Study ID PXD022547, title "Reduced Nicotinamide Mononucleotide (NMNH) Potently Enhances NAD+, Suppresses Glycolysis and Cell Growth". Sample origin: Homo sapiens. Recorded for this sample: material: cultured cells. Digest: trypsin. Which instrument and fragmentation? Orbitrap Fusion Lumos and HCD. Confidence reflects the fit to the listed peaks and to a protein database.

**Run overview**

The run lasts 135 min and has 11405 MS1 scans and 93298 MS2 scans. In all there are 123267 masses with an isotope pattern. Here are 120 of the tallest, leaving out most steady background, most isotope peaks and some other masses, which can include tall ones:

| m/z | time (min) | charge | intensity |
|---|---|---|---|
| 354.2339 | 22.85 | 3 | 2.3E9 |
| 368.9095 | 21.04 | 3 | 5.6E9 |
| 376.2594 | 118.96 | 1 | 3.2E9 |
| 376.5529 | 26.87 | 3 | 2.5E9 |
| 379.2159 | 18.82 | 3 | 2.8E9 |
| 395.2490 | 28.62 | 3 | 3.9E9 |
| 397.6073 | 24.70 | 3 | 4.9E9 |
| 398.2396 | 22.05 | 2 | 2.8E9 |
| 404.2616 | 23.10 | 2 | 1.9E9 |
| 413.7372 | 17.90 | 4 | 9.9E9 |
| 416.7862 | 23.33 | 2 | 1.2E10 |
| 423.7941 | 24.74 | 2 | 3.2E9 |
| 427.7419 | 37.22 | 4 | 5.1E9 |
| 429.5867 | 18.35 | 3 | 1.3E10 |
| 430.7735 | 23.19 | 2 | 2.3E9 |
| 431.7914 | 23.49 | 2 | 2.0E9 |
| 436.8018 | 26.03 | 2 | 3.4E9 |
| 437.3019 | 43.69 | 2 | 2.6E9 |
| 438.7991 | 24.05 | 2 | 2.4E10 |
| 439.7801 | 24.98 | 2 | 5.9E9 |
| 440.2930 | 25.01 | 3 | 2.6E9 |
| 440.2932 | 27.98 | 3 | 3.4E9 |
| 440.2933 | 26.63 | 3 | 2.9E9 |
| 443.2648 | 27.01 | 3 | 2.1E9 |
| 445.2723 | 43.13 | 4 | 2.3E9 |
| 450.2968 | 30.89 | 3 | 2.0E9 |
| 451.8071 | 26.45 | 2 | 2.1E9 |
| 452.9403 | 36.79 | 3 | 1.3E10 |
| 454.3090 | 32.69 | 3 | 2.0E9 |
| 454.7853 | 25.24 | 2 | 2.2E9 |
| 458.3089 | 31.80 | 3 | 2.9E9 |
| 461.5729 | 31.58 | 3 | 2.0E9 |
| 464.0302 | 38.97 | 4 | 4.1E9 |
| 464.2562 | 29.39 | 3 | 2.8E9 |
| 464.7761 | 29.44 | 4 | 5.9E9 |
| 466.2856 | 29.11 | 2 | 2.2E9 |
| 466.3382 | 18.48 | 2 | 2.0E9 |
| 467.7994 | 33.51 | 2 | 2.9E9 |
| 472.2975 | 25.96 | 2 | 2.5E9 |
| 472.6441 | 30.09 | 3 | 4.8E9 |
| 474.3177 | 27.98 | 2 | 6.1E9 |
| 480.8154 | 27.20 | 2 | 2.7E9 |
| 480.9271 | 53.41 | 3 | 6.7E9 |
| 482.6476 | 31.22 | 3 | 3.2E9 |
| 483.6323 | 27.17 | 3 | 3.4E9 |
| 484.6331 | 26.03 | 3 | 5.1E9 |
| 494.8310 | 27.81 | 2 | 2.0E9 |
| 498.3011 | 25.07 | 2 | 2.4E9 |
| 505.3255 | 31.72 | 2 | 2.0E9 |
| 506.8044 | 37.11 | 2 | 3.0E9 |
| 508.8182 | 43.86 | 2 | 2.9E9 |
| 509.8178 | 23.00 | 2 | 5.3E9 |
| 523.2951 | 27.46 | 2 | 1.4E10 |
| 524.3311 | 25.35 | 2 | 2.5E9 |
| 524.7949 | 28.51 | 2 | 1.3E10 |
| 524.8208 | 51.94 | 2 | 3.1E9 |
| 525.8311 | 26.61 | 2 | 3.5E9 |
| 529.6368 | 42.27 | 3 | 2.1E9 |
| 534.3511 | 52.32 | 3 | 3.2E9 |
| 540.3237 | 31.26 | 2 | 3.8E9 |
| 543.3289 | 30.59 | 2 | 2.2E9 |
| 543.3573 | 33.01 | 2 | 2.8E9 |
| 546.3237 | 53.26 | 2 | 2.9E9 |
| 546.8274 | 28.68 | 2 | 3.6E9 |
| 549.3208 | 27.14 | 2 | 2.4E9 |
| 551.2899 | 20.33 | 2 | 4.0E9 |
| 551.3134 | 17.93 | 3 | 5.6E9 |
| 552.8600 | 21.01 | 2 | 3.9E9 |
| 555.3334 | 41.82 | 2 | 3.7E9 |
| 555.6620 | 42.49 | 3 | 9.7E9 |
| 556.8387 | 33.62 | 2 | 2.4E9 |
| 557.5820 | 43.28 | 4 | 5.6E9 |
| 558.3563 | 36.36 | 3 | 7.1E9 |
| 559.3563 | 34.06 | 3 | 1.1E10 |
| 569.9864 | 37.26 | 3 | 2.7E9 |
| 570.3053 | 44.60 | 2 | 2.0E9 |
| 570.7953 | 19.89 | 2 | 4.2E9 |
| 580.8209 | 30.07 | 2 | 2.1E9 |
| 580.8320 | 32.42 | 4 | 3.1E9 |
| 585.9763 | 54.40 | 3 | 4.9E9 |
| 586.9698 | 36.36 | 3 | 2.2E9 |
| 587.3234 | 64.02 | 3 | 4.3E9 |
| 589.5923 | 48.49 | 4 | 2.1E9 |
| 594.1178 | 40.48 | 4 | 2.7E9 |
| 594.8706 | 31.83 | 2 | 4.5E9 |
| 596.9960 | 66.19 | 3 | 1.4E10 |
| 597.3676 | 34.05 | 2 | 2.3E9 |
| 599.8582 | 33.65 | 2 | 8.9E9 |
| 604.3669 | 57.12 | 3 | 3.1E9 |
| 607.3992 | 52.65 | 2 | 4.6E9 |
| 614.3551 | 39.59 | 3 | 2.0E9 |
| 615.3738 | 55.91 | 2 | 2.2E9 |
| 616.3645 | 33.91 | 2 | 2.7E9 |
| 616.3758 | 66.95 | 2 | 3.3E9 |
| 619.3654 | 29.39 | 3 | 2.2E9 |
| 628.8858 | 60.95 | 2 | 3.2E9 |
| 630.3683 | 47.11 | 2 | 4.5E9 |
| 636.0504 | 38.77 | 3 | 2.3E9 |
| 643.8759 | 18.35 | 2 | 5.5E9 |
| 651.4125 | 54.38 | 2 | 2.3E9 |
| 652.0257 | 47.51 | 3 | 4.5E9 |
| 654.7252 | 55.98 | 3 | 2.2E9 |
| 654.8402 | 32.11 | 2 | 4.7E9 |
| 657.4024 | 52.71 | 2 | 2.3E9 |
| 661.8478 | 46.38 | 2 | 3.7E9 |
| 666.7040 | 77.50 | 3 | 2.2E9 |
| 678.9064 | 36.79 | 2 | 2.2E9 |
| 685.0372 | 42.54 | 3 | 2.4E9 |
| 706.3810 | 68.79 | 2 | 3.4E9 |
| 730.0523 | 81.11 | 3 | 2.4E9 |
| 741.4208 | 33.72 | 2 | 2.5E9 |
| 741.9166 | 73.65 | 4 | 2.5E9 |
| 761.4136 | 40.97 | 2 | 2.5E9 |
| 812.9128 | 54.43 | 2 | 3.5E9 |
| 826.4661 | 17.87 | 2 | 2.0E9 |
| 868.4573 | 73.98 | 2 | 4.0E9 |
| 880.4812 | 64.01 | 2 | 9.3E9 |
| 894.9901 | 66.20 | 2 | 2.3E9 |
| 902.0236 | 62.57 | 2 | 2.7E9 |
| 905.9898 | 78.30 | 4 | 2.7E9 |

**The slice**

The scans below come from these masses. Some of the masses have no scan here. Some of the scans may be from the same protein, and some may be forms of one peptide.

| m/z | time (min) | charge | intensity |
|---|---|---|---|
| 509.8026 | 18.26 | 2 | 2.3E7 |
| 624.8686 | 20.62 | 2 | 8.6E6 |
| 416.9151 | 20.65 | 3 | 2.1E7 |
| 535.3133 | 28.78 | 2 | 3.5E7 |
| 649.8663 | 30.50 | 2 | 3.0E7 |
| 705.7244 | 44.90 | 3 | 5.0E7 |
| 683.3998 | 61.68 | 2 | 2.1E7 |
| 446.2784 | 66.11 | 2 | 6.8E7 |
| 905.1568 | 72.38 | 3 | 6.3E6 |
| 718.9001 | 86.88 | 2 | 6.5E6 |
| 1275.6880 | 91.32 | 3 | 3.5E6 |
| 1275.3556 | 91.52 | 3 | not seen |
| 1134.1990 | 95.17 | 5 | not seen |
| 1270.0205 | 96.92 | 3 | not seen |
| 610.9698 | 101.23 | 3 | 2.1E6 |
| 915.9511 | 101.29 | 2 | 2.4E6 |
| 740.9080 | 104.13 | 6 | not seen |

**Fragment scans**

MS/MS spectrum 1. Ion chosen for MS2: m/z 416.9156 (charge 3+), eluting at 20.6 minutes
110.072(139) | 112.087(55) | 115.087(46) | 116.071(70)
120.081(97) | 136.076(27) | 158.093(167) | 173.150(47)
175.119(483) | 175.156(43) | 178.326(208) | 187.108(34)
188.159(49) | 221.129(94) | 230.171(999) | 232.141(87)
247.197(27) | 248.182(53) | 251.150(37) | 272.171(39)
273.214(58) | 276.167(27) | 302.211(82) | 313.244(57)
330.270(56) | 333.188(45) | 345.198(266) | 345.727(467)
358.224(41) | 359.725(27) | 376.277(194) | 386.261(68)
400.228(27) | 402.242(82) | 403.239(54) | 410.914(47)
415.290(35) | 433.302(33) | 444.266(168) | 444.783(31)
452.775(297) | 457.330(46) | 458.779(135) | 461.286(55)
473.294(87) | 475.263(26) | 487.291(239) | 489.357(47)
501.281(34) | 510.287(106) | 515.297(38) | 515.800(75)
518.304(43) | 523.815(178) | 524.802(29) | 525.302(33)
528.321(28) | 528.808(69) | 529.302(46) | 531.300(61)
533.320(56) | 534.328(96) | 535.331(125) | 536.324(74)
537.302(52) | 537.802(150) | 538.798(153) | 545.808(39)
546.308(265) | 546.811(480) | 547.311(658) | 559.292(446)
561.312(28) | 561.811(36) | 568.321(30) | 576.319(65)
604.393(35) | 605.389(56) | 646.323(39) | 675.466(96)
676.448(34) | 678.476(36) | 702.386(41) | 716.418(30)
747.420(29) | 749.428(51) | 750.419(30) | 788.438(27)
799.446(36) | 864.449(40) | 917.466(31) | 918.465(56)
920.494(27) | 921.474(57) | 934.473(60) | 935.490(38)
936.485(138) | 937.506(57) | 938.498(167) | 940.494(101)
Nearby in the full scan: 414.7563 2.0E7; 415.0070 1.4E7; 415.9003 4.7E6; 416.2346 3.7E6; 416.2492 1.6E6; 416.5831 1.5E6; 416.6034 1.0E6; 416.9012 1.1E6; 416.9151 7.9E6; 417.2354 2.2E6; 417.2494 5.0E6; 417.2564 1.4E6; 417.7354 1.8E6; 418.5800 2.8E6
Peaks accounted for: [(112.087, "immonium R-NH3"), (158.093, "y1-NH3"), (175.119, "y1"), (230.171, "tag ion"), (276.167, "y2"), (333.188, "y3"), (345.198, "b1"), (345.727, "y4²⁺"), (403.239, "y5²⁺"), (410.914, "prec-H2O³⁺"), (444.266, "b2"), (452.775, "y6²⁺"), (458.779, "b4²⁺"), (487.291, "b5²⁺"), (528.808, "b6-H2O²⁺"), (529.302, "b6-NH3²⁺"), (531.300, "a3"), (559.292, "b3")]
Peptide: [+229.1629]-DVDK[+229.1629]GTR (99%)

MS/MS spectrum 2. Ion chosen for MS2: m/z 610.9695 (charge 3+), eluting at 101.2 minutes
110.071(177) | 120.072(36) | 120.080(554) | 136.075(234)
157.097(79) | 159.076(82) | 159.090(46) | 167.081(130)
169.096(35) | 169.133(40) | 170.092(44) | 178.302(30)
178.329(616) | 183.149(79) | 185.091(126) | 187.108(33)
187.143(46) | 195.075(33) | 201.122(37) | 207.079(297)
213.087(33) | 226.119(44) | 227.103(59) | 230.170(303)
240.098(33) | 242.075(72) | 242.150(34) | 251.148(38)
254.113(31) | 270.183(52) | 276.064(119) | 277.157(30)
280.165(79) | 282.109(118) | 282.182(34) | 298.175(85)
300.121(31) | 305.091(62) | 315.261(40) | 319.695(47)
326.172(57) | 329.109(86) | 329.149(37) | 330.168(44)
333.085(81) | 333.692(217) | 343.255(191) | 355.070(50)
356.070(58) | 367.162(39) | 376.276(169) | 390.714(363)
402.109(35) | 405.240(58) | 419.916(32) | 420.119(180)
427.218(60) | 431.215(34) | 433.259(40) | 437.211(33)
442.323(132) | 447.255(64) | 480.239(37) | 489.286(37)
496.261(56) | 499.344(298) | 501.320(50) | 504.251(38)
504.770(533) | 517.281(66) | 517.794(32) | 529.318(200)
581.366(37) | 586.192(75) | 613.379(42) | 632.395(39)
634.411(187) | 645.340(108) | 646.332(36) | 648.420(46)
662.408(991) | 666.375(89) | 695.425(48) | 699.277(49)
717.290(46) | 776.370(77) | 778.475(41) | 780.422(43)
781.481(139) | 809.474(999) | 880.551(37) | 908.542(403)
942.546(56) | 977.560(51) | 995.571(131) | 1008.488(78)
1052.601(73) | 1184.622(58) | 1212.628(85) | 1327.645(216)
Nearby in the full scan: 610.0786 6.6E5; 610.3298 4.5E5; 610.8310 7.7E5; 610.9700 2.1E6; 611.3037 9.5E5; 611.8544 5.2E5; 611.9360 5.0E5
Peaks accounted for: [(120.080, "immonium F"), (136.075, "immonium Y"), (157.097, "internal VG"), (167.081, "internal PS-H2O"), (169.096, "internal VS-H2O"), (185.091, "internal PS"), (187.108, "internal VS"), (201.122, "internal SI"), (207.079, "y2"), (213.087, "internal DP"), (230.170, "tag ion"), (276.064, "internal C[+57.0215]D"), (280.165, "internal PSI-H2O"), (282.109, "internal DPS-H2O"), (298.175, "internal PSI"), (300.121, "internal DPS"), (305.091, "internal SGC[+57.0215]"), (315.261, "a1"), (333.085, "internal GC[+57.0215]D"), (343.255, "b1"), (420.119, "internal SGC[+57.0215]D"), (442.323, "b2"), (499.344, "b3"), (504.251, "y5"), (634.411, "a4"), (662.408, "b4"), (781.481, "a5"), (809.474, "b5"), (880.551, "a6"), (908.542, "b6"), (977.560, "b7-H2O"), (995.571, "b7"), (1052.601, "b8"), (1212.628, "b9"), (1327.645, "b10")]
Peptide: [+229.1629]-IVGYFVSGC[+57.0215]DPSIMG (99%)

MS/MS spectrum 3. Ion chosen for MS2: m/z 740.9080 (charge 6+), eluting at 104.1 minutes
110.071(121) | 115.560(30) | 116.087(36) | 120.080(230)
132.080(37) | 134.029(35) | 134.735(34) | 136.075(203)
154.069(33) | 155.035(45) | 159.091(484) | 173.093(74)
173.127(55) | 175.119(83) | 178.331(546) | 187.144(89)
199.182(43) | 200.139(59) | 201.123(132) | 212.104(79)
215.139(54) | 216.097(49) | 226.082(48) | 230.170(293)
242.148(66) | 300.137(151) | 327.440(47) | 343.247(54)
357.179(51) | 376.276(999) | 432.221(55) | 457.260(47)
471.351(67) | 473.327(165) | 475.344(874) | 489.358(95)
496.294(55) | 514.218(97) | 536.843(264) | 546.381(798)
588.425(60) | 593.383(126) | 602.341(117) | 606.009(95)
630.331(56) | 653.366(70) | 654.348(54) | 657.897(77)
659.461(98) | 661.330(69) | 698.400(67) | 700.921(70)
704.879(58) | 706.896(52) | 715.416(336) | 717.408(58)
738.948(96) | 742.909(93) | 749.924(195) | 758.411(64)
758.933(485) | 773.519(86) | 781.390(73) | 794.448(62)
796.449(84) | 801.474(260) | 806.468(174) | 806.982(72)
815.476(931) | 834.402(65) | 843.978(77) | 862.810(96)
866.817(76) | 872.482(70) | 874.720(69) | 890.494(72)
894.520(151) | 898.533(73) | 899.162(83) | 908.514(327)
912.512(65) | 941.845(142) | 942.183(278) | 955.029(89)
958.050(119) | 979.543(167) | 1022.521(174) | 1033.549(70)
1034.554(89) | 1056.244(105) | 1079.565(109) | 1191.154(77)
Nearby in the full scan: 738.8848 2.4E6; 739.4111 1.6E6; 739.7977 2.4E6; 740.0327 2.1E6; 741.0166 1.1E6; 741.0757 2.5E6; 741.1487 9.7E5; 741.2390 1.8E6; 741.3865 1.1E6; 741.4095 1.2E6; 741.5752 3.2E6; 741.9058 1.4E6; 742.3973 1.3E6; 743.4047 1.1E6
Peaks accounted for: [(110.071, "immonium H"), (159.091, "immonium W"), (173.093, "internal TA"), (173.127, "internal SL-CO"), (187.144, "internal LT-CO"), (201.123, "internal SL"), (215.139, "internal LT"), (230.170, "tag ion"), (242.148, "internal QL"), (300.137, "internal PMA"), (357.179, "internal ENL"), (376.276, "y1"), (471.351, "internal IK[+229.1629]"), (475.344, "y2"), (536.843, "b6²⁺"), (546.381, "y3"), (593.383, "b7²⁺"), (659.461, "y4"), (715.416, "b5"), (749.924, "b10-H2O²⁺"), (758.933, "b10²⁺"), (806.468, "b11-H2O²⁺"), (815.476, "b11²⁺"), (899.162, "b20³⁺"), (908.514, "b12²⁺"), (941.845, "b21³⁺"), (942.183, "b21³⁺ M+1"), (958.050, "b13²⁺"), (979.543, "b22³⁺")]
Peptide: [+229.1629]-LGSDIK[+229.1629]LEDSLWVSLTDQHVQLPMAMTAENLAVK[+229.1629] (99%)

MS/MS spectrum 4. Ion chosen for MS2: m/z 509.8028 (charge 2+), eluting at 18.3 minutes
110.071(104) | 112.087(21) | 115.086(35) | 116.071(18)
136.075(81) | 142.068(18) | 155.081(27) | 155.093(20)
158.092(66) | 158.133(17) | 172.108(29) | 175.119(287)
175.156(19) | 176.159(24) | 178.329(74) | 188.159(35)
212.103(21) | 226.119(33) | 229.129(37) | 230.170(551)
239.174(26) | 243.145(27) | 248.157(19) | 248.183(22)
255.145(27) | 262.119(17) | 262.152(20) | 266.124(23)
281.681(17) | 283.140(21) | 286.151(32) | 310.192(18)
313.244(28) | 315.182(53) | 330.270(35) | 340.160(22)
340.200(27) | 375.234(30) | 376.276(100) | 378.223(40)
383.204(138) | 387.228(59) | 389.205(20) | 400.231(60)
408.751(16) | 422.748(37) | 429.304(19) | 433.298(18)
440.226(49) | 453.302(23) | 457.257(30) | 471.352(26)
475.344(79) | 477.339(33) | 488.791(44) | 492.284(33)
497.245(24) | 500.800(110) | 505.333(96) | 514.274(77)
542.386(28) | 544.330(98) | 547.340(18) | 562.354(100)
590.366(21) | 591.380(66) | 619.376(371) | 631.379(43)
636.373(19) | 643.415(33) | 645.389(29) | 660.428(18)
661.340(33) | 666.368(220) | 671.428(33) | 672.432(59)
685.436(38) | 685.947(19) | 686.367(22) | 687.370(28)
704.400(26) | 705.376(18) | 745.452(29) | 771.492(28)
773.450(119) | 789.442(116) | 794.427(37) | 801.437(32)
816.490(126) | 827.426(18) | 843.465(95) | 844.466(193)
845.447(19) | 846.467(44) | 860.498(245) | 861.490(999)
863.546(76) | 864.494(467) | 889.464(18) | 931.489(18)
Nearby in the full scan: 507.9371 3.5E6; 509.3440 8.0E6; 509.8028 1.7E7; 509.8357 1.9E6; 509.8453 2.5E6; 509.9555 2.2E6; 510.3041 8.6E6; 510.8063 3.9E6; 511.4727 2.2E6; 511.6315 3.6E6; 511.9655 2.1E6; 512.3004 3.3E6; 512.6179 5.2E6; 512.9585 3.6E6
Peaks accounted for: [(112.087, "immonium R-NH3"), (158.092, "y1-NH3"), (175.119, "y1"), (212.103, "internal GGP"), (226.119, "internal PGA"), (229.129, "y5²⁺"), (230.170, "tag ion"), (262.119, "internal FGG"), (283.140, "internal GPGA"), (286.151, "y3-NH3"), (310.192, "b4²⁺"), (330.270, "a1"), (378.223, "b6-H2O²⁺"), (383.204, "y4-NH3"), (387.228, "b6²⁺"), (400.231, "y4"), (422.748, "b7²⁺"), (440.226, "y5-NH3"), (457.257, "y5"), (477.339, "a2"), (497.245, "y6-NH3"), (500.800, "prec-H2O²⁺"), (505.333, "b2"), (514.274, "y6"), (562.354, "b3"), (591.380, "a4"), (619.376, "b4"), (661.340, "y7"), (745.452, "a6"), (773.450, "b6")]
Peptide: K[+229.1629]FGGPGAR (50%); or [+229.1629]-KFGGPGAR (15%); or other (35%)
The peaks do not settle the modification site.

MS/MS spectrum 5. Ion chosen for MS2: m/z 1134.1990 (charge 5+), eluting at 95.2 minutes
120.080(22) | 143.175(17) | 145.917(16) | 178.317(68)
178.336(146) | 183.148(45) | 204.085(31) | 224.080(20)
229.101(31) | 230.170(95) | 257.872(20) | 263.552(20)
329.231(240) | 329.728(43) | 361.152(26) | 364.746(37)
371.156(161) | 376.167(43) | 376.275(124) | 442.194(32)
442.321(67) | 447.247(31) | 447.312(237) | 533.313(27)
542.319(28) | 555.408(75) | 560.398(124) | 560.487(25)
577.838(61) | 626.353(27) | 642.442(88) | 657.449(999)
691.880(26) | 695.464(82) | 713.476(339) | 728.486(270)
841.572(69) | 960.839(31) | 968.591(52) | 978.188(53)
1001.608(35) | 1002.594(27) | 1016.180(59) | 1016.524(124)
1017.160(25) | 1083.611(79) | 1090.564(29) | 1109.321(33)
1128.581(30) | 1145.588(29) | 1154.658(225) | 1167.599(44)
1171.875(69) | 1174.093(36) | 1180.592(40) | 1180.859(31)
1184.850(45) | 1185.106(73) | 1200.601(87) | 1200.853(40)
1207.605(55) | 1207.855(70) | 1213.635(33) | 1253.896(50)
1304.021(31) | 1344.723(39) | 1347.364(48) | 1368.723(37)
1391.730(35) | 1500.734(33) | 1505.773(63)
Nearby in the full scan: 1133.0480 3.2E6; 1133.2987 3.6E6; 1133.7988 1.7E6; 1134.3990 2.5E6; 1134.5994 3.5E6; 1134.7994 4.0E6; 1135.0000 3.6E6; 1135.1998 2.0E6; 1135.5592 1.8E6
Peaks accounted for: none
Peptide: unassigned

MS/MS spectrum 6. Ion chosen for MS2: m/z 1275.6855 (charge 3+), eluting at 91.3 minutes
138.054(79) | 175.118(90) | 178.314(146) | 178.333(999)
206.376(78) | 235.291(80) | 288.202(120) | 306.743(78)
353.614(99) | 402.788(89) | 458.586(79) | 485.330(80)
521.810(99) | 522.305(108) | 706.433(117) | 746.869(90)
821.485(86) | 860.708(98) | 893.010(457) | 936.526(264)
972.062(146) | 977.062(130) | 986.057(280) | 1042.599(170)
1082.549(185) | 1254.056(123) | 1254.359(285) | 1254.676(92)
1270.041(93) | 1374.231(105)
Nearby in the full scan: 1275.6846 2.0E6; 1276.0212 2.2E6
Peaks accounted for: [(175.118, "y1"), (485.330, "b3"), (522.305, "y4"), (706.433, "y6"), (893.010, "b14²⁺"), (936.526, "b15²⁺"), (977.062, "b16-H2O²⁺"), (986.057, "b16²⁺"), (1042.599, "b17²⁺"), (1082.549, "y10")]
Peptide: [+229.1629]-AALSAGK[+229.1629]VSPETVDSVIM[+15.9949]GNVLQSSSDAIYLAR picked at isotope +1 (70%); or [+229.1629]-AALSAGK[+229.1629]VSPETVDSVIM[+15.9949]GN[+0.9840]VLQSSSDAIYLAR (10%); or [+229.1629]-AALSAGK[+229.1629]VSPETVDSVIM[+15.9949]GNVLQ[+0.9840]SSSDAIYLAR (5%)
The 1 Da shift has two readings: isotope or deamidation.

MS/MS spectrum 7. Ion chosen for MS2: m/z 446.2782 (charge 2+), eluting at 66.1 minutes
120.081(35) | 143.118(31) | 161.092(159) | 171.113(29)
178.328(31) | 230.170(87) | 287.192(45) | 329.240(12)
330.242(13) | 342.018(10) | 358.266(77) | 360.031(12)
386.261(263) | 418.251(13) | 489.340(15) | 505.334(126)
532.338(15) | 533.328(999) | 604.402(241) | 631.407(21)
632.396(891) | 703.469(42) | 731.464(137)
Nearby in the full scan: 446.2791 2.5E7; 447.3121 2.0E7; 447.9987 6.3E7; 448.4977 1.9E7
Peaks accounted for: [(120.081, "immonium F"), (143.118, "internal VA-CO"), (161.092, "y2"), (171.113, "internal VA"), (230.170, "tag ion"), (287.192, "b1"), (358.266, "a2"), (386.261, "b2"), (505.334, "a3"), (533.328, "b3"), (604.402, "a4"), (632.396, "b4"), (703.469, "a5"), (731.464, "b5")]
Peptide: [+229.1629]-GVFVVAA (95%)

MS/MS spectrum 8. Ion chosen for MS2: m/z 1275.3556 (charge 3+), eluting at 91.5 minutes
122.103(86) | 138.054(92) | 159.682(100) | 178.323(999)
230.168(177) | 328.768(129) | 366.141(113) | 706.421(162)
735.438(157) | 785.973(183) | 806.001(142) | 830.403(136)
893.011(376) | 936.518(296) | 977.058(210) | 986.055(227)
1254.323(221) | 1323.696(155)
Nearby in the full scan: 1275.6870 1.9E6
Peaks accounted for: [(230.168, "tag ion"), (706.421, "y6"), (735.438, "b11²⁺"), (785.973, "b12²⁺"), (893.011, "b14²⁺"), (936.518, "b15²⁺"), (977.058, "b16-H2O²⁺"), (986.055, "b16²⁺"), (1323.696, "y12")]
Peptide: [+229.1629]-AALSAGK[+229.1629]VSPETVDSVIM[+15.9949]GNVLQSSSDAIYLAR (60%); or other (40%)

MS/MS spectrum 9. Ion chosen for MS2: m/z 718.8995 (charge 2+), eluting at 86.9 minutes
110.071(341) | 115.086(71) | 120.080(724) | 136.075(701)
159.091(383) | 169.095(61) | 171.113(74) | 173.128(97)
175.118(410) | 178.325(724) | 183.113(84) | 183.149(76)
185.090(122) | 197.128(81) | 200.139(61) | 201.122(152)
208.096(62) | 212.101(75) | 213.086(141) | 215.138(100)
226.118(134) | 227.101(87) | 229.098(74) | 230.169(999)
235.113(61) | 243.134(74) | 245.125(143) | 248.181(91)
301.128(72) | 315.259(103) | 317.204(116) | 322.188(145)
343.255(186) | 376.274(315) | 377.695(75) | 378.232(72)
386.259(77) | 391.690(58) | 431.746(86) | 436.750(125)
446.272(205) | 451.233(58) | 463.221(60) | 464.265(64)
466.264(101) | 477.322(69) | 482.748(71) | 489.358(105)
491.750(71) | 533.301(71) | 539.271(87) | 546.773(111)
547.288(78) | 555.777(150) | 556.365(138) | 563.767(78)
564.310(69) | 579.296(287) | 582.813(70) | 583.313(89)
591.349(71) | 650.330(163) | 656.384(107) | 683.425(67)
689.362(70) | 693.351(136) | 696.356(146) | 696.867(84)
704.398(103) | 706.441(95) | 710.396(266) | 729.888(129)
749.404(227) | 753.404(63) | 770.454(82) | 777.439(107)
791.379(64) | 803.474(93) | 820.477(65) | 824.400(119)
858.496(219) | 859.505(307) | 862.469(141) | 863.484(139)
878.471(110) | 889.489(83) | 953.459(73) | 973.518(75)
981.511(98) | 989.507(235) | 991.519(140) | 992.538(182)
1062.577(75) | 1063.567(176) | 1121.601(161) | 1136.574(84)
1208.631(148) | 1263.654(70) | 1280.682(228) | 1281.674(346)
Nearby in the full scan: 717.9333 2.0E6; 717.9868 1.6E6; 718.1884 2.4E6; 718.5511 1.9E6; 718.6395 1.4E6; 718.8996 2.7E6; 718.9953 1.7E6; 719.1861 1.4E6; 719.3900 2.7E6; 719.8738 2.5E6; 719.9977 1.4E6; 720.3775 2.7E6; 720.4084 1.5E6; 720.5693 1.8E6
Peaks accounted for: [(120.080, "immonium F"), (175.118, "y1"), (230.169, "tag ion"), (245.125, "y2-NH3"), (317.204, "b1"), (446.272, "y4"), (464.265, "b2"), (579.296, "b3"), (650.330, "b4"), (710.396, "prec-NH3²⁺"), (749.404, "b5"), (770.454, "y7-NH3"), (858.496, "y8"), (973.518, "y9"), (991.519, "b7"), (1062.577, "b8")]
Peptide: [+229.1629]-SFDAVLEALSR (99%)

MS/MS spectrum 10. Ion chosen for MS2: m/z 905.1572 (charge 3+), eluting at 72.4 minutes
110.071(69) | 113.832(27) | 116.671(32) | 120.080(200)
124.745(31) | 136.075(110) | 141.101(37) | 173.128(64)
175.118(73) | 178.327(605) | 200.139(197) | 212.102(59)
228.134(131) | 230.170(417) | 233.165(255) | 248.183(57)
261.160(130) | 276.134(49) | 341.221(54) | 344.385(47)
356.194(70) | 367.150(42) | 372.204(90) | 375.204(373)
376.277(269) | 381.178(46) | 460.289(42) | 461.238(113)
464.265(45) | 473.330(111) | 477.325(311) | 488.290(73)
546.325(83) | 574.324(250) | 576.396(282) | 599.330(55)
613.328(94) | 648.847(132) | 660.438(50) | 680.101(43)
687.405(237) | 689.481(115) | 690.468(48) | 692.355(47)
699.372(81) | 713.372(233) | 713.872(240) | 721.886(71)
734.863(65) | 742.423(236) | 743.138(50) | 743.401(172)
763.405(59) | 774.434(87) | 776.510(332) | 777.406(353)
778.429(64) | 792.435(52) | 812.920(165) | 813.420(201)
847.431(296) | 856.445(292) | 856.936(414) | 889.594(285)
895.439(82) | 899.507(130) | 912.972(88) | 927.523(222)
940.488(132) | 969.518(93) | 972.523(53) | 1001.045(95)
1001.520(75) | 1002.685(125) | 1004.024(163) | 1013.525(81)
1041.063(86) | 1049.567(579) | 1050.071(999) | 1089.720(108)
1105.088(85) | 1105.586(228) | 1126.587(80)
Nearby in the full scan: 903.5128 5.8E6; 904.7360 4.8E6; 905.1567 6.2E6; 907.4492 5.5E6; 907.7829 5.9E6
Peaks accounted for: [(120.080, "immonium F"), (136.075, "immonium Y"), (230.170, "tag ion"), (233.165, "a2"), (261.160, "b2"), (341.221, "internal INL"), (356.194, "internal NLQ"), (375.204, "b3"), (376.277, "y1"), (488.290, "b4"), (599.330, "b5-NH3"), (742.423, "y8²⁺"), (940.488, "y6"), (1001.045, "y13²⁺"), (1041.063, "y14-NH3²⁺"), (1049.567, "y14²⁺"), (1050.071, "y14²⁺ M+1"), (1105.088, "y15-NH3²⁺"), (1105.586, "b17²⁺"), (1126.587, "y7")]
Peptide: FINLQPSTLTDK[+229.1629]WYGESQK[+229.1629] (99%)

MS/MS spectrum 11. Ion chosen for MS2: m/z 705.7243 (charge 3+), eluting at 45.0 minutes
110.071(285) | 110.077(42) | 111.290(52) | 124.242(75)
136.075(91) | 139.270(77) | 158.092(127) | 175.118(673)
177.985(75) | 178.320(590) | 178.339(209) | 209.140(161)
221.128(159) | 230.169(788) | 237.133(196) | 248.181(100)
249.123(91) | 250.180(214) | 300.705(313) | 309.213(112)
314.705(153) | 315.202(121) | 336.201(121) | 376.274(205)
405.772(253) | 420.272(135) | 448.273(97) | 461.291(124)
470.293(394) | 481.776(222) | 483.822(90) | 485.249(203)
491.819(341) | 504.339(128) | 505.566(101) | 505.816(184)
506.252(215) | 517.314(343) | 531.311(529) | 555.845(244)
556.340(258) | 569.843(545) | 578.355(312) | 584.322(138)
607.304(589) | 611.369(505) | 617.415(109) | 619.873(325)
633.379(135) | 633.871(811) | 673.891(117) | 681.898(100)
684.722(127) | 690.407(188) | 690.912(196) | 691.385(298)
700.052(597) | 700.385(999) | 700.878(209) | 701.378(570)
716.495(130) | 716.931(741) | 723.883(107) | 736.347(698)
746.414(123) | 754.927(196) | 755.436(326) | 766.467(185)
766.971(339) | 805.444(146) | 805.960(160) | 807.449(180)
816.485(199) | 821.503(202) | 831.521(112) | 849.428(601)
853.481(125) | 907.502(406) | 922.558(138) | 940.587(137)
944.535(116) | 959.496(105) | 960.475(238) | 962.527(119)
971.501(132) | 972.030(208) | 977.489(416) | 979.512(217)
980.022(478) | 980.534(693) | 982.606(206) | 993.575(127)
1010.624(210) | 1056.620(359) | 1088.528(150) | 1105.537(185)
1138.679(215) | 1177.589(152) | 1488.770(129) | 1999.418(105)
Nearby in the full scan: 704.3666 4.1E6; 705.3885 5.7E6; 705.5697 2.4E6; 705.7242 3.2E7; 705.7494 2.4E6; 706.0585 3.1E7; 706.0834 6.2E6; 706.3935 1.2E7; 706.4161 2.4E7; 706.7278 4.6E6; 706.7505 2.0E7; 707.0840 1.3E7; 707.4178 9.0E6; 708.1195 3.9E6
Peaks accounted for: [(158.092, "y1-NH3"), (175.118, "y1"), (230.169, "tag ion"), (250.180, "b2²⁺"), (314.705, "b3²⁺"), (461.291, "b6-H2O²⁺"), (470.293, "b6²⁺"), (505.816, "b7²⁺"), (506.252, "y4"), (569.843, "b8²⁺"), (607.304, "y5"), (611.369, "b3-NH3"), (633.871, "b9²⁺"), (681.898, "b10-NH3²⁺"), (690.407, "b10²⁺"), (690.912, "b10²⁺ M+1"), (700.052, "prec-NH3³⁺"), (700.385, "prec-NH3³⁺ M+1"), (736.347, "y6"), (746.414, "b11-NH3²⁺"), (754.927, "b11²⁺"), (805.444, "b12²⁺"), (821.503, "b5-NH3"), (849.428, "y7"), (922.558, "b6-NH3"), (960.475, "y8-NH3"), (962.527, "b15-NH3²⁺"), (977.489, "y8"), (993.575, "b7-NH3"), (1010.624, "b7"), (1088.528, "y9-NH3"), (1105.537, "y9"), (1138.679, "b8")]
Peptide: [+229.1629]-IREPLTAQQLETTTER (99%)

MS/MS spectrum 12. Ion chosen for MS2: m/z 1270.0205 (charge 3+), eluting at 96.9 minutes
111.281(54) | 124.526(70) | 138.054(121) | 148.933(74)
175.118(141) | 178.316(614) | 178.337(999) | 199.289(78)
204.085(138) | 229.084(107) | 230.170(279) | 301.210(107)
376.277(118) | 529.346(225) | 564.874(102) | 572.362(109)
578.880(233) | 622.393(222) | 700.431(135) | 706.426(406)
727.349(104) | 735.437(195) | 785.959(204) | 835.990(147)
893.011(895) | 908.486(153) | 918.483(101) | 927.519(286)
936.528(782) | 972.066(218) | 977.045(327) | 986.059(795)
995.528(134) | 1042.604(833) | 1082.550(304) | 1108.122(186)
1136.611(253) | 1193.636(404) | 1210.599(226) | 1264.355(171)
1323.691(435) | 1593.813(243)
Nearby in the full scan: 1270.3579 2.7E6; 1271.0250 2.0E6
Peaks accounted for: [(175.118, "y1"), (230.170, "tag ion"), (301.210, "b1"), (529.346, "b7²⁺"), (572.362, "b4"), (578.880, "b8²⁺"), (622.393, "b9²⁺"), (700.431, "b6"), (706.426, "y6"), (735.437, "b11²⁺"), (785.959, "b12²⁺"), (893.011, "b14²⁺"), (908.486, "y8"), (927.519, "b15-H2O²⁺"), (936.528, "b15²⁺"), (977.045, "b16-H2O²⁺"), (986.059, "b16²⁺"), (995.528, "y9"), (1042.604, "b17²⁺"), (1082.550, "y10"), (1108.122, "b18²⁺"), (1193.636, "b20²⁺"), (1210.599, "y11"), (1264.355, "prec-NH3³⁺"), (1323.691, "y12"), (1593.813, "y15")]
Peptide: [+229.1629]-AALSAGK[+229.1629]VSPETVDSVIMGNVLQSSSDAIYLAR (99%)

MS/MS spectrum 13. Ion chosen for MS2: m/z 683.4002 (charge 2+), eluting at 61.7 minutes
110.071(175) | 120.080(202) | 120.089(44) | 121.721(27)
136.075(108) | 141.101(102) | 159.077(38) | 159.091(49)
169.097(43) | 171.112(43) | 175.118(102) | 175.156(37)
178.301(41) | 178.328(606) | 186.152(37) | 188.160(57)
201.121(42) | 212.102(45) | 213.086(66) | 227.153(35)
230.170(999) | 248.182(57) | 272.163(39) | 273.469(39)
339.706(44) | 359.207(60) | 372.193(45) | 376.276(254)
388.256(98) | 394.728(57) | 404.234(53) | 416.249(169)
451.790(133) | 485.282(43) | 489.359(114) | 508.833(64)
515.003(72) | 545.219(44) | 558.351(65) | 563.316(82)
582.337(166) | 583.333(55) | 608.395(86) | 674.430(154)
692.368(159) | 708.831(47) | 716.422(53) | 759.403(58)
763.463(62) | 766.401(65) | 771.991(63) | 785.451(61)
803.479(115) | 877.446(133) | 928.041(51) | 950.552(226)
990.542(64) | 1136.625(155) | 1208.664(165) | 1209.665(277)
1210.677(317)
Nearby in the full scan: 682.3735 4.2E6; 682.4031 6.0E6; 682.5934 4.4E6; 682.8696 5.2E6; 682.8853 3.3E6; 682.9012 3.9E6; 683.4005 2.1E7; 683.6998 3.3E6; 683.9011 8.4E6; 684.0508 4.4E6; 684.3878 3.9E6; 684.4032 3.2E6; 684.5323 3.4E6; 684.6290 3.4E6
Peaks accounted for: [(120.080, "immonium F"), (159.091, "immonium W"), (230.170, "tag ion"), (376.276, "y1"), (388.256, "a1"), (416.249, "b1"), (489.359, "y2"), (563.316, "b2"), (674.430, "y4"), (692.368, "b3"), (803.479, "y5"), (877.446, "b5"), (950.552, "y6"), (990.542, "b6")]
Peptide: [+229.1629]-WFEGQLK[+229.1629] (95%)

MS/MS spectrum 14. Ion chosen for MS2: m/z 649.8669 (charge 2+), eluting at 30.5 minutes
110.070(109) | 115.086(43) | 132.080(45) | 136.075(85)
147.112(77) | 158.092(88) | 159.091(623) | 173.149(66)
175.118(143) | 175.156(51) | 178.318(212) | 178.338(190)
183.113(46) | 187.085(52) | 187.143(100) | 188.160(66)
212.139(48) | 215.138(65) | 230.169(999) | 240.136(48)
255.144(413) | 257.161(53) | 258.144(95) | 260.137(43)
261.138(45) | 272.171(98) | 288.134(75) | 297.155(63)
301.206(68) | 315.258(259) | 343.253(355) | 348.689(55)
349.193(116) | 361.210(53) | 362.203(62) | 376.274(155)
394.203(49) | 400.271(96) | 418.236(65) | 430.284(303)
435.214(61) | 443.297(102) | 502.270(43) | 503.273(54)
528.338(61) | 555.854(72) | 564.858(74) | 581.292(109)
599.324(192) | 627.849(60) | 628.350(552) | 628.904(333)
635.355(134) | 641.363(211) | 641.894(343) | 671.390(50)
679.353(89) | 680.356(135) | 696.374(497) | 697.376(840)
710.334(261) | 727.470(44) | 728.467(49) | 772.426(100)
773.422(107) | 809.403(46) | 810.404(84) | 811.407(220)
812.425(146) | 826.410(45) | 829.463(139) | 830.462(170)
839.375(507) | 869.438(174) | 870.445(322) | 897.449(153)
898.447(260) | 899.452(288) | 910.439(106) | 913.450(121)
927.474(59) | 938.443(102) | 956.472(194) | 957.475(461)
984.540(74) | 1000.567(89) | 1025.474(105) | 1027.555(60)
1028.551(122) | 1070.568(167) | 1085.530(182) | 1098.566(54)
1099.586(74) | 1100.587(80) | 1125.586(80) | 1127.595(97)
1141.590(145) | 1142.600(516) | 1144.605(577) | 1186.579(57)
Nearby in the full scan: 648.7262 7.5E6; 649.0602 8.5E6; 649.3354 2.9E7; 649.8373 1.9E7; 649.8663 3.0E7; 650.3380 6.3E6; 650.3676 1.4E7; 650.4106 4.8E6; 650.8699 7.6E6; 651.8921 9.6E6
Peaks accounted for: [(158.092, "y1-NH3"), (175.118, "y1"), (230.169, "tag ion"), (255.144, "y2-NH3"), (272.171, "y2"), (315.258, "a1"), (343.253, "b1"), (430.284, "b2"), (671.390, "b5"), (772.426, "b6"), (829.463, "b7"), (869.438, "y9"), (956.472, "y10"), (1027.555, "b9")]
Peptide: [+229.1629]-LSPSGTGPTPR (99%)

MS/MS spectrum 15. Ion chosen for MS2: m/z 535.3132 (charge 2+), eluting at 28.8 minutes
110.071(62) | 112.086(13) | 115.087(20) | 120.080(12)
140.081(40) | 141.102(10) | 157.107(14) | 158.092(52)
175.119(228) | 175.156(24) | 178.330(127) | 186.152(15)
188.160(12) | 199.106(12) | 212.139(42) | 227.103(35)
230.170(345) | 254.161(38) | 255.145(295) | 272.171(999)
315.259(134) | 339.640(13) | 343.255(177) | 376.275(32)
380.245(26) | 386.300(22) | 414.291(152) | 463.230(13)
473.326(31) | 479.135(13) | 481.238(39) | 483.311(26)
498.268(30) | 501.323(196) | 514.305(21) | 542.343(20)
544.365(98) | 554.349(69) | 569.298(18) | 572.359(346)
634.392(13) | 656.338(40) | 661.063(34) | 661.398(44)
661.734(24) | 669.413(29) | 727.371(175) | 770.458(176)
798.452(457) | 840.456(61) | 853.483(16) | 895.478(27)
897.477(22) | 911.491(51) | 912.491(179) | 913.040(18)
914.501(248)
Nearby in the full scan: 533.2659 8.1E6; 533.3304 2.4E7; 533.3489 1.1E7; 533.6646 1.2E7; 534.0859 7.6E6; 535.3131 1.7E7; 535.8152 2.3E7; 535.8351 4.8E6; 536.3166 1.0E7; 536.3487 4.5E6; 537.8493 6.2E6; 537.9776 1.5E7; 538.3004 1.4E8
Peaks accounted for: [(112.086, "immonium R-NH3"), (157.107, "y1-H2O"), (158.092, "y1-NH3"), (175.119, "y1"), (199.106, "internal PE-CO"), (227.103, "internal PE"), (230.170, "tag ion"), (254.161, "y2-H2O"), (255.145, "y2-NH3"), (272.171, "y2"), (315.259, "a1"), (343.255, "b1"), (386.300, "a2"), (414.291, "b2"), (473.326, "a3"), (481.238, "y4-NH3"), (483.311, "b3-H2O"), (498.268, "y4"), (501.323, "b3"), (544.365, "a4"), (554.349, "b4-H2O"), (569.298, "y5"), (572.359, "b4"), (656.338, "y6"), (669.413, "b5"), (727.371, "y7"), (770.458, "a6"), (798.452, "b6")]
Peptide: [+229.1629]-IASAPEPR (99%)

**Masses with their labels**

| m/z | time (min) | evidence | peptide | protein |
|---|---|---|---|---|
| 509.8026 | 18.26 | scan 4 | K[+229.1629]FGGPGAR (uncertain) | RPS16, if the peptide is right |
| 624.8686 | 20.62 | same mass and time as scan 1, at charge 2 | [+229.1629]-DVDK[+229.1629]GTR | KLHDC4 |
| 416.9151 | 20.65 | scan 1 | [+229.1629]-DVDK[+229.1629]GTR | KLHDC4 |
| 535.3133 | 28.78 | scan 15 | [+229.1629]-IASAPEPR | CC2D1A |
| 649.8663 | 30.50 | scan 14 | [+229.1629]-LSPSGTGPTPR | KLHDC4 |
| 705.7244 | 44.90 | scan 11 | [+229.1629]-IREPLTAQQLETTTER | CC2D1A |
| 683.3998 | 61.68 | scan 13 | [+229.1629]-WFEGQLK[+229.1629] | KLHDC4 |
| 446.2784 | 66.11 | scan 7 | [+229.1629]-GVFVVAA | ACAA2 |
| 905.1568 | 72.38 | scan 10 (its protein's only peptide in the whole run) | FINLQPSTLTDK[+229.1629]WYGESQK[+229.1629] | ATAD1 (rests on one peptide) |
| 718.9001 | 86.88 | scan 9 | [+229.1629]-SFDAVLEALSR | CC2D1A |
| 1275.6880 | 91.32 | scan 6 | [+229.1629]-AALSAGK[+229.1629]VSPETVDSVIM[+15.9949]GNVLQSSSDAIYLAR picked at isotope +1 (uncertain) | ACAA2 |
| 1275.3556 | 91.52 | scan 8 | [+229.1629]-AALSAGK[+229.1629]VSPETVDSVIM[+15.9949]GNVLQSSSDAIYLAR (uncertain) | ACAA2, if the peptide is right |
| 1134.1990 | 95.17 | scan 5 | unlabelled | - |
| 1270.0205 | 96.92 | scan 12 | [+229.1629]-AALSAGK[+229.1629]VSPETVDSVIMGNVLQSSSDAIYLAR | ACAA2 |
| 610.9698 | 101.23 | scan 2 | [+229.1629]-IVGYFVSGC[+57.0215]DPSIMG | ACAA2 |
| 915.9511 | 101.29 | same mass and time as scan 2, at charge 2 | [+229.1629]-IVGYFVSGC[+57.0215]DPSIMG | ACAA2 |
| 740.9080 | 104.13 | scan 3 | [+229.1629]-LGSDIK[+229.1629]LEDSLWVSLTDQHVQLPMAMTAENLAVK[+229.1629] | ACAA2 |

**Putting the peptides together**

- Scans 1, 13 and 14: 3 peptides of Kelch domain-containing protein 4 (KLHDC4, Q8TBB5). These scans cover residues 221-231, 258-264 and 342-348 of its 520 residues.
- Scans 2, 3, 6, 7 and 12: 4 peptides of 3-ketoacyl-CoA thiolase, mitochondrial (ACAA2, P42765). These scans cover residues 6-12, 39-71, 138-171 and 279-293 of its 397 residues. Scan 8 may belong here too.
- Scans 9, 11 and 15: 3 peptides of Coiled-coil and C2 domain-containing protein 1A (CC2D1A, Q6P1N0). These scans cover residues 218-225, 292-302 and 790-805 of its 951 residues.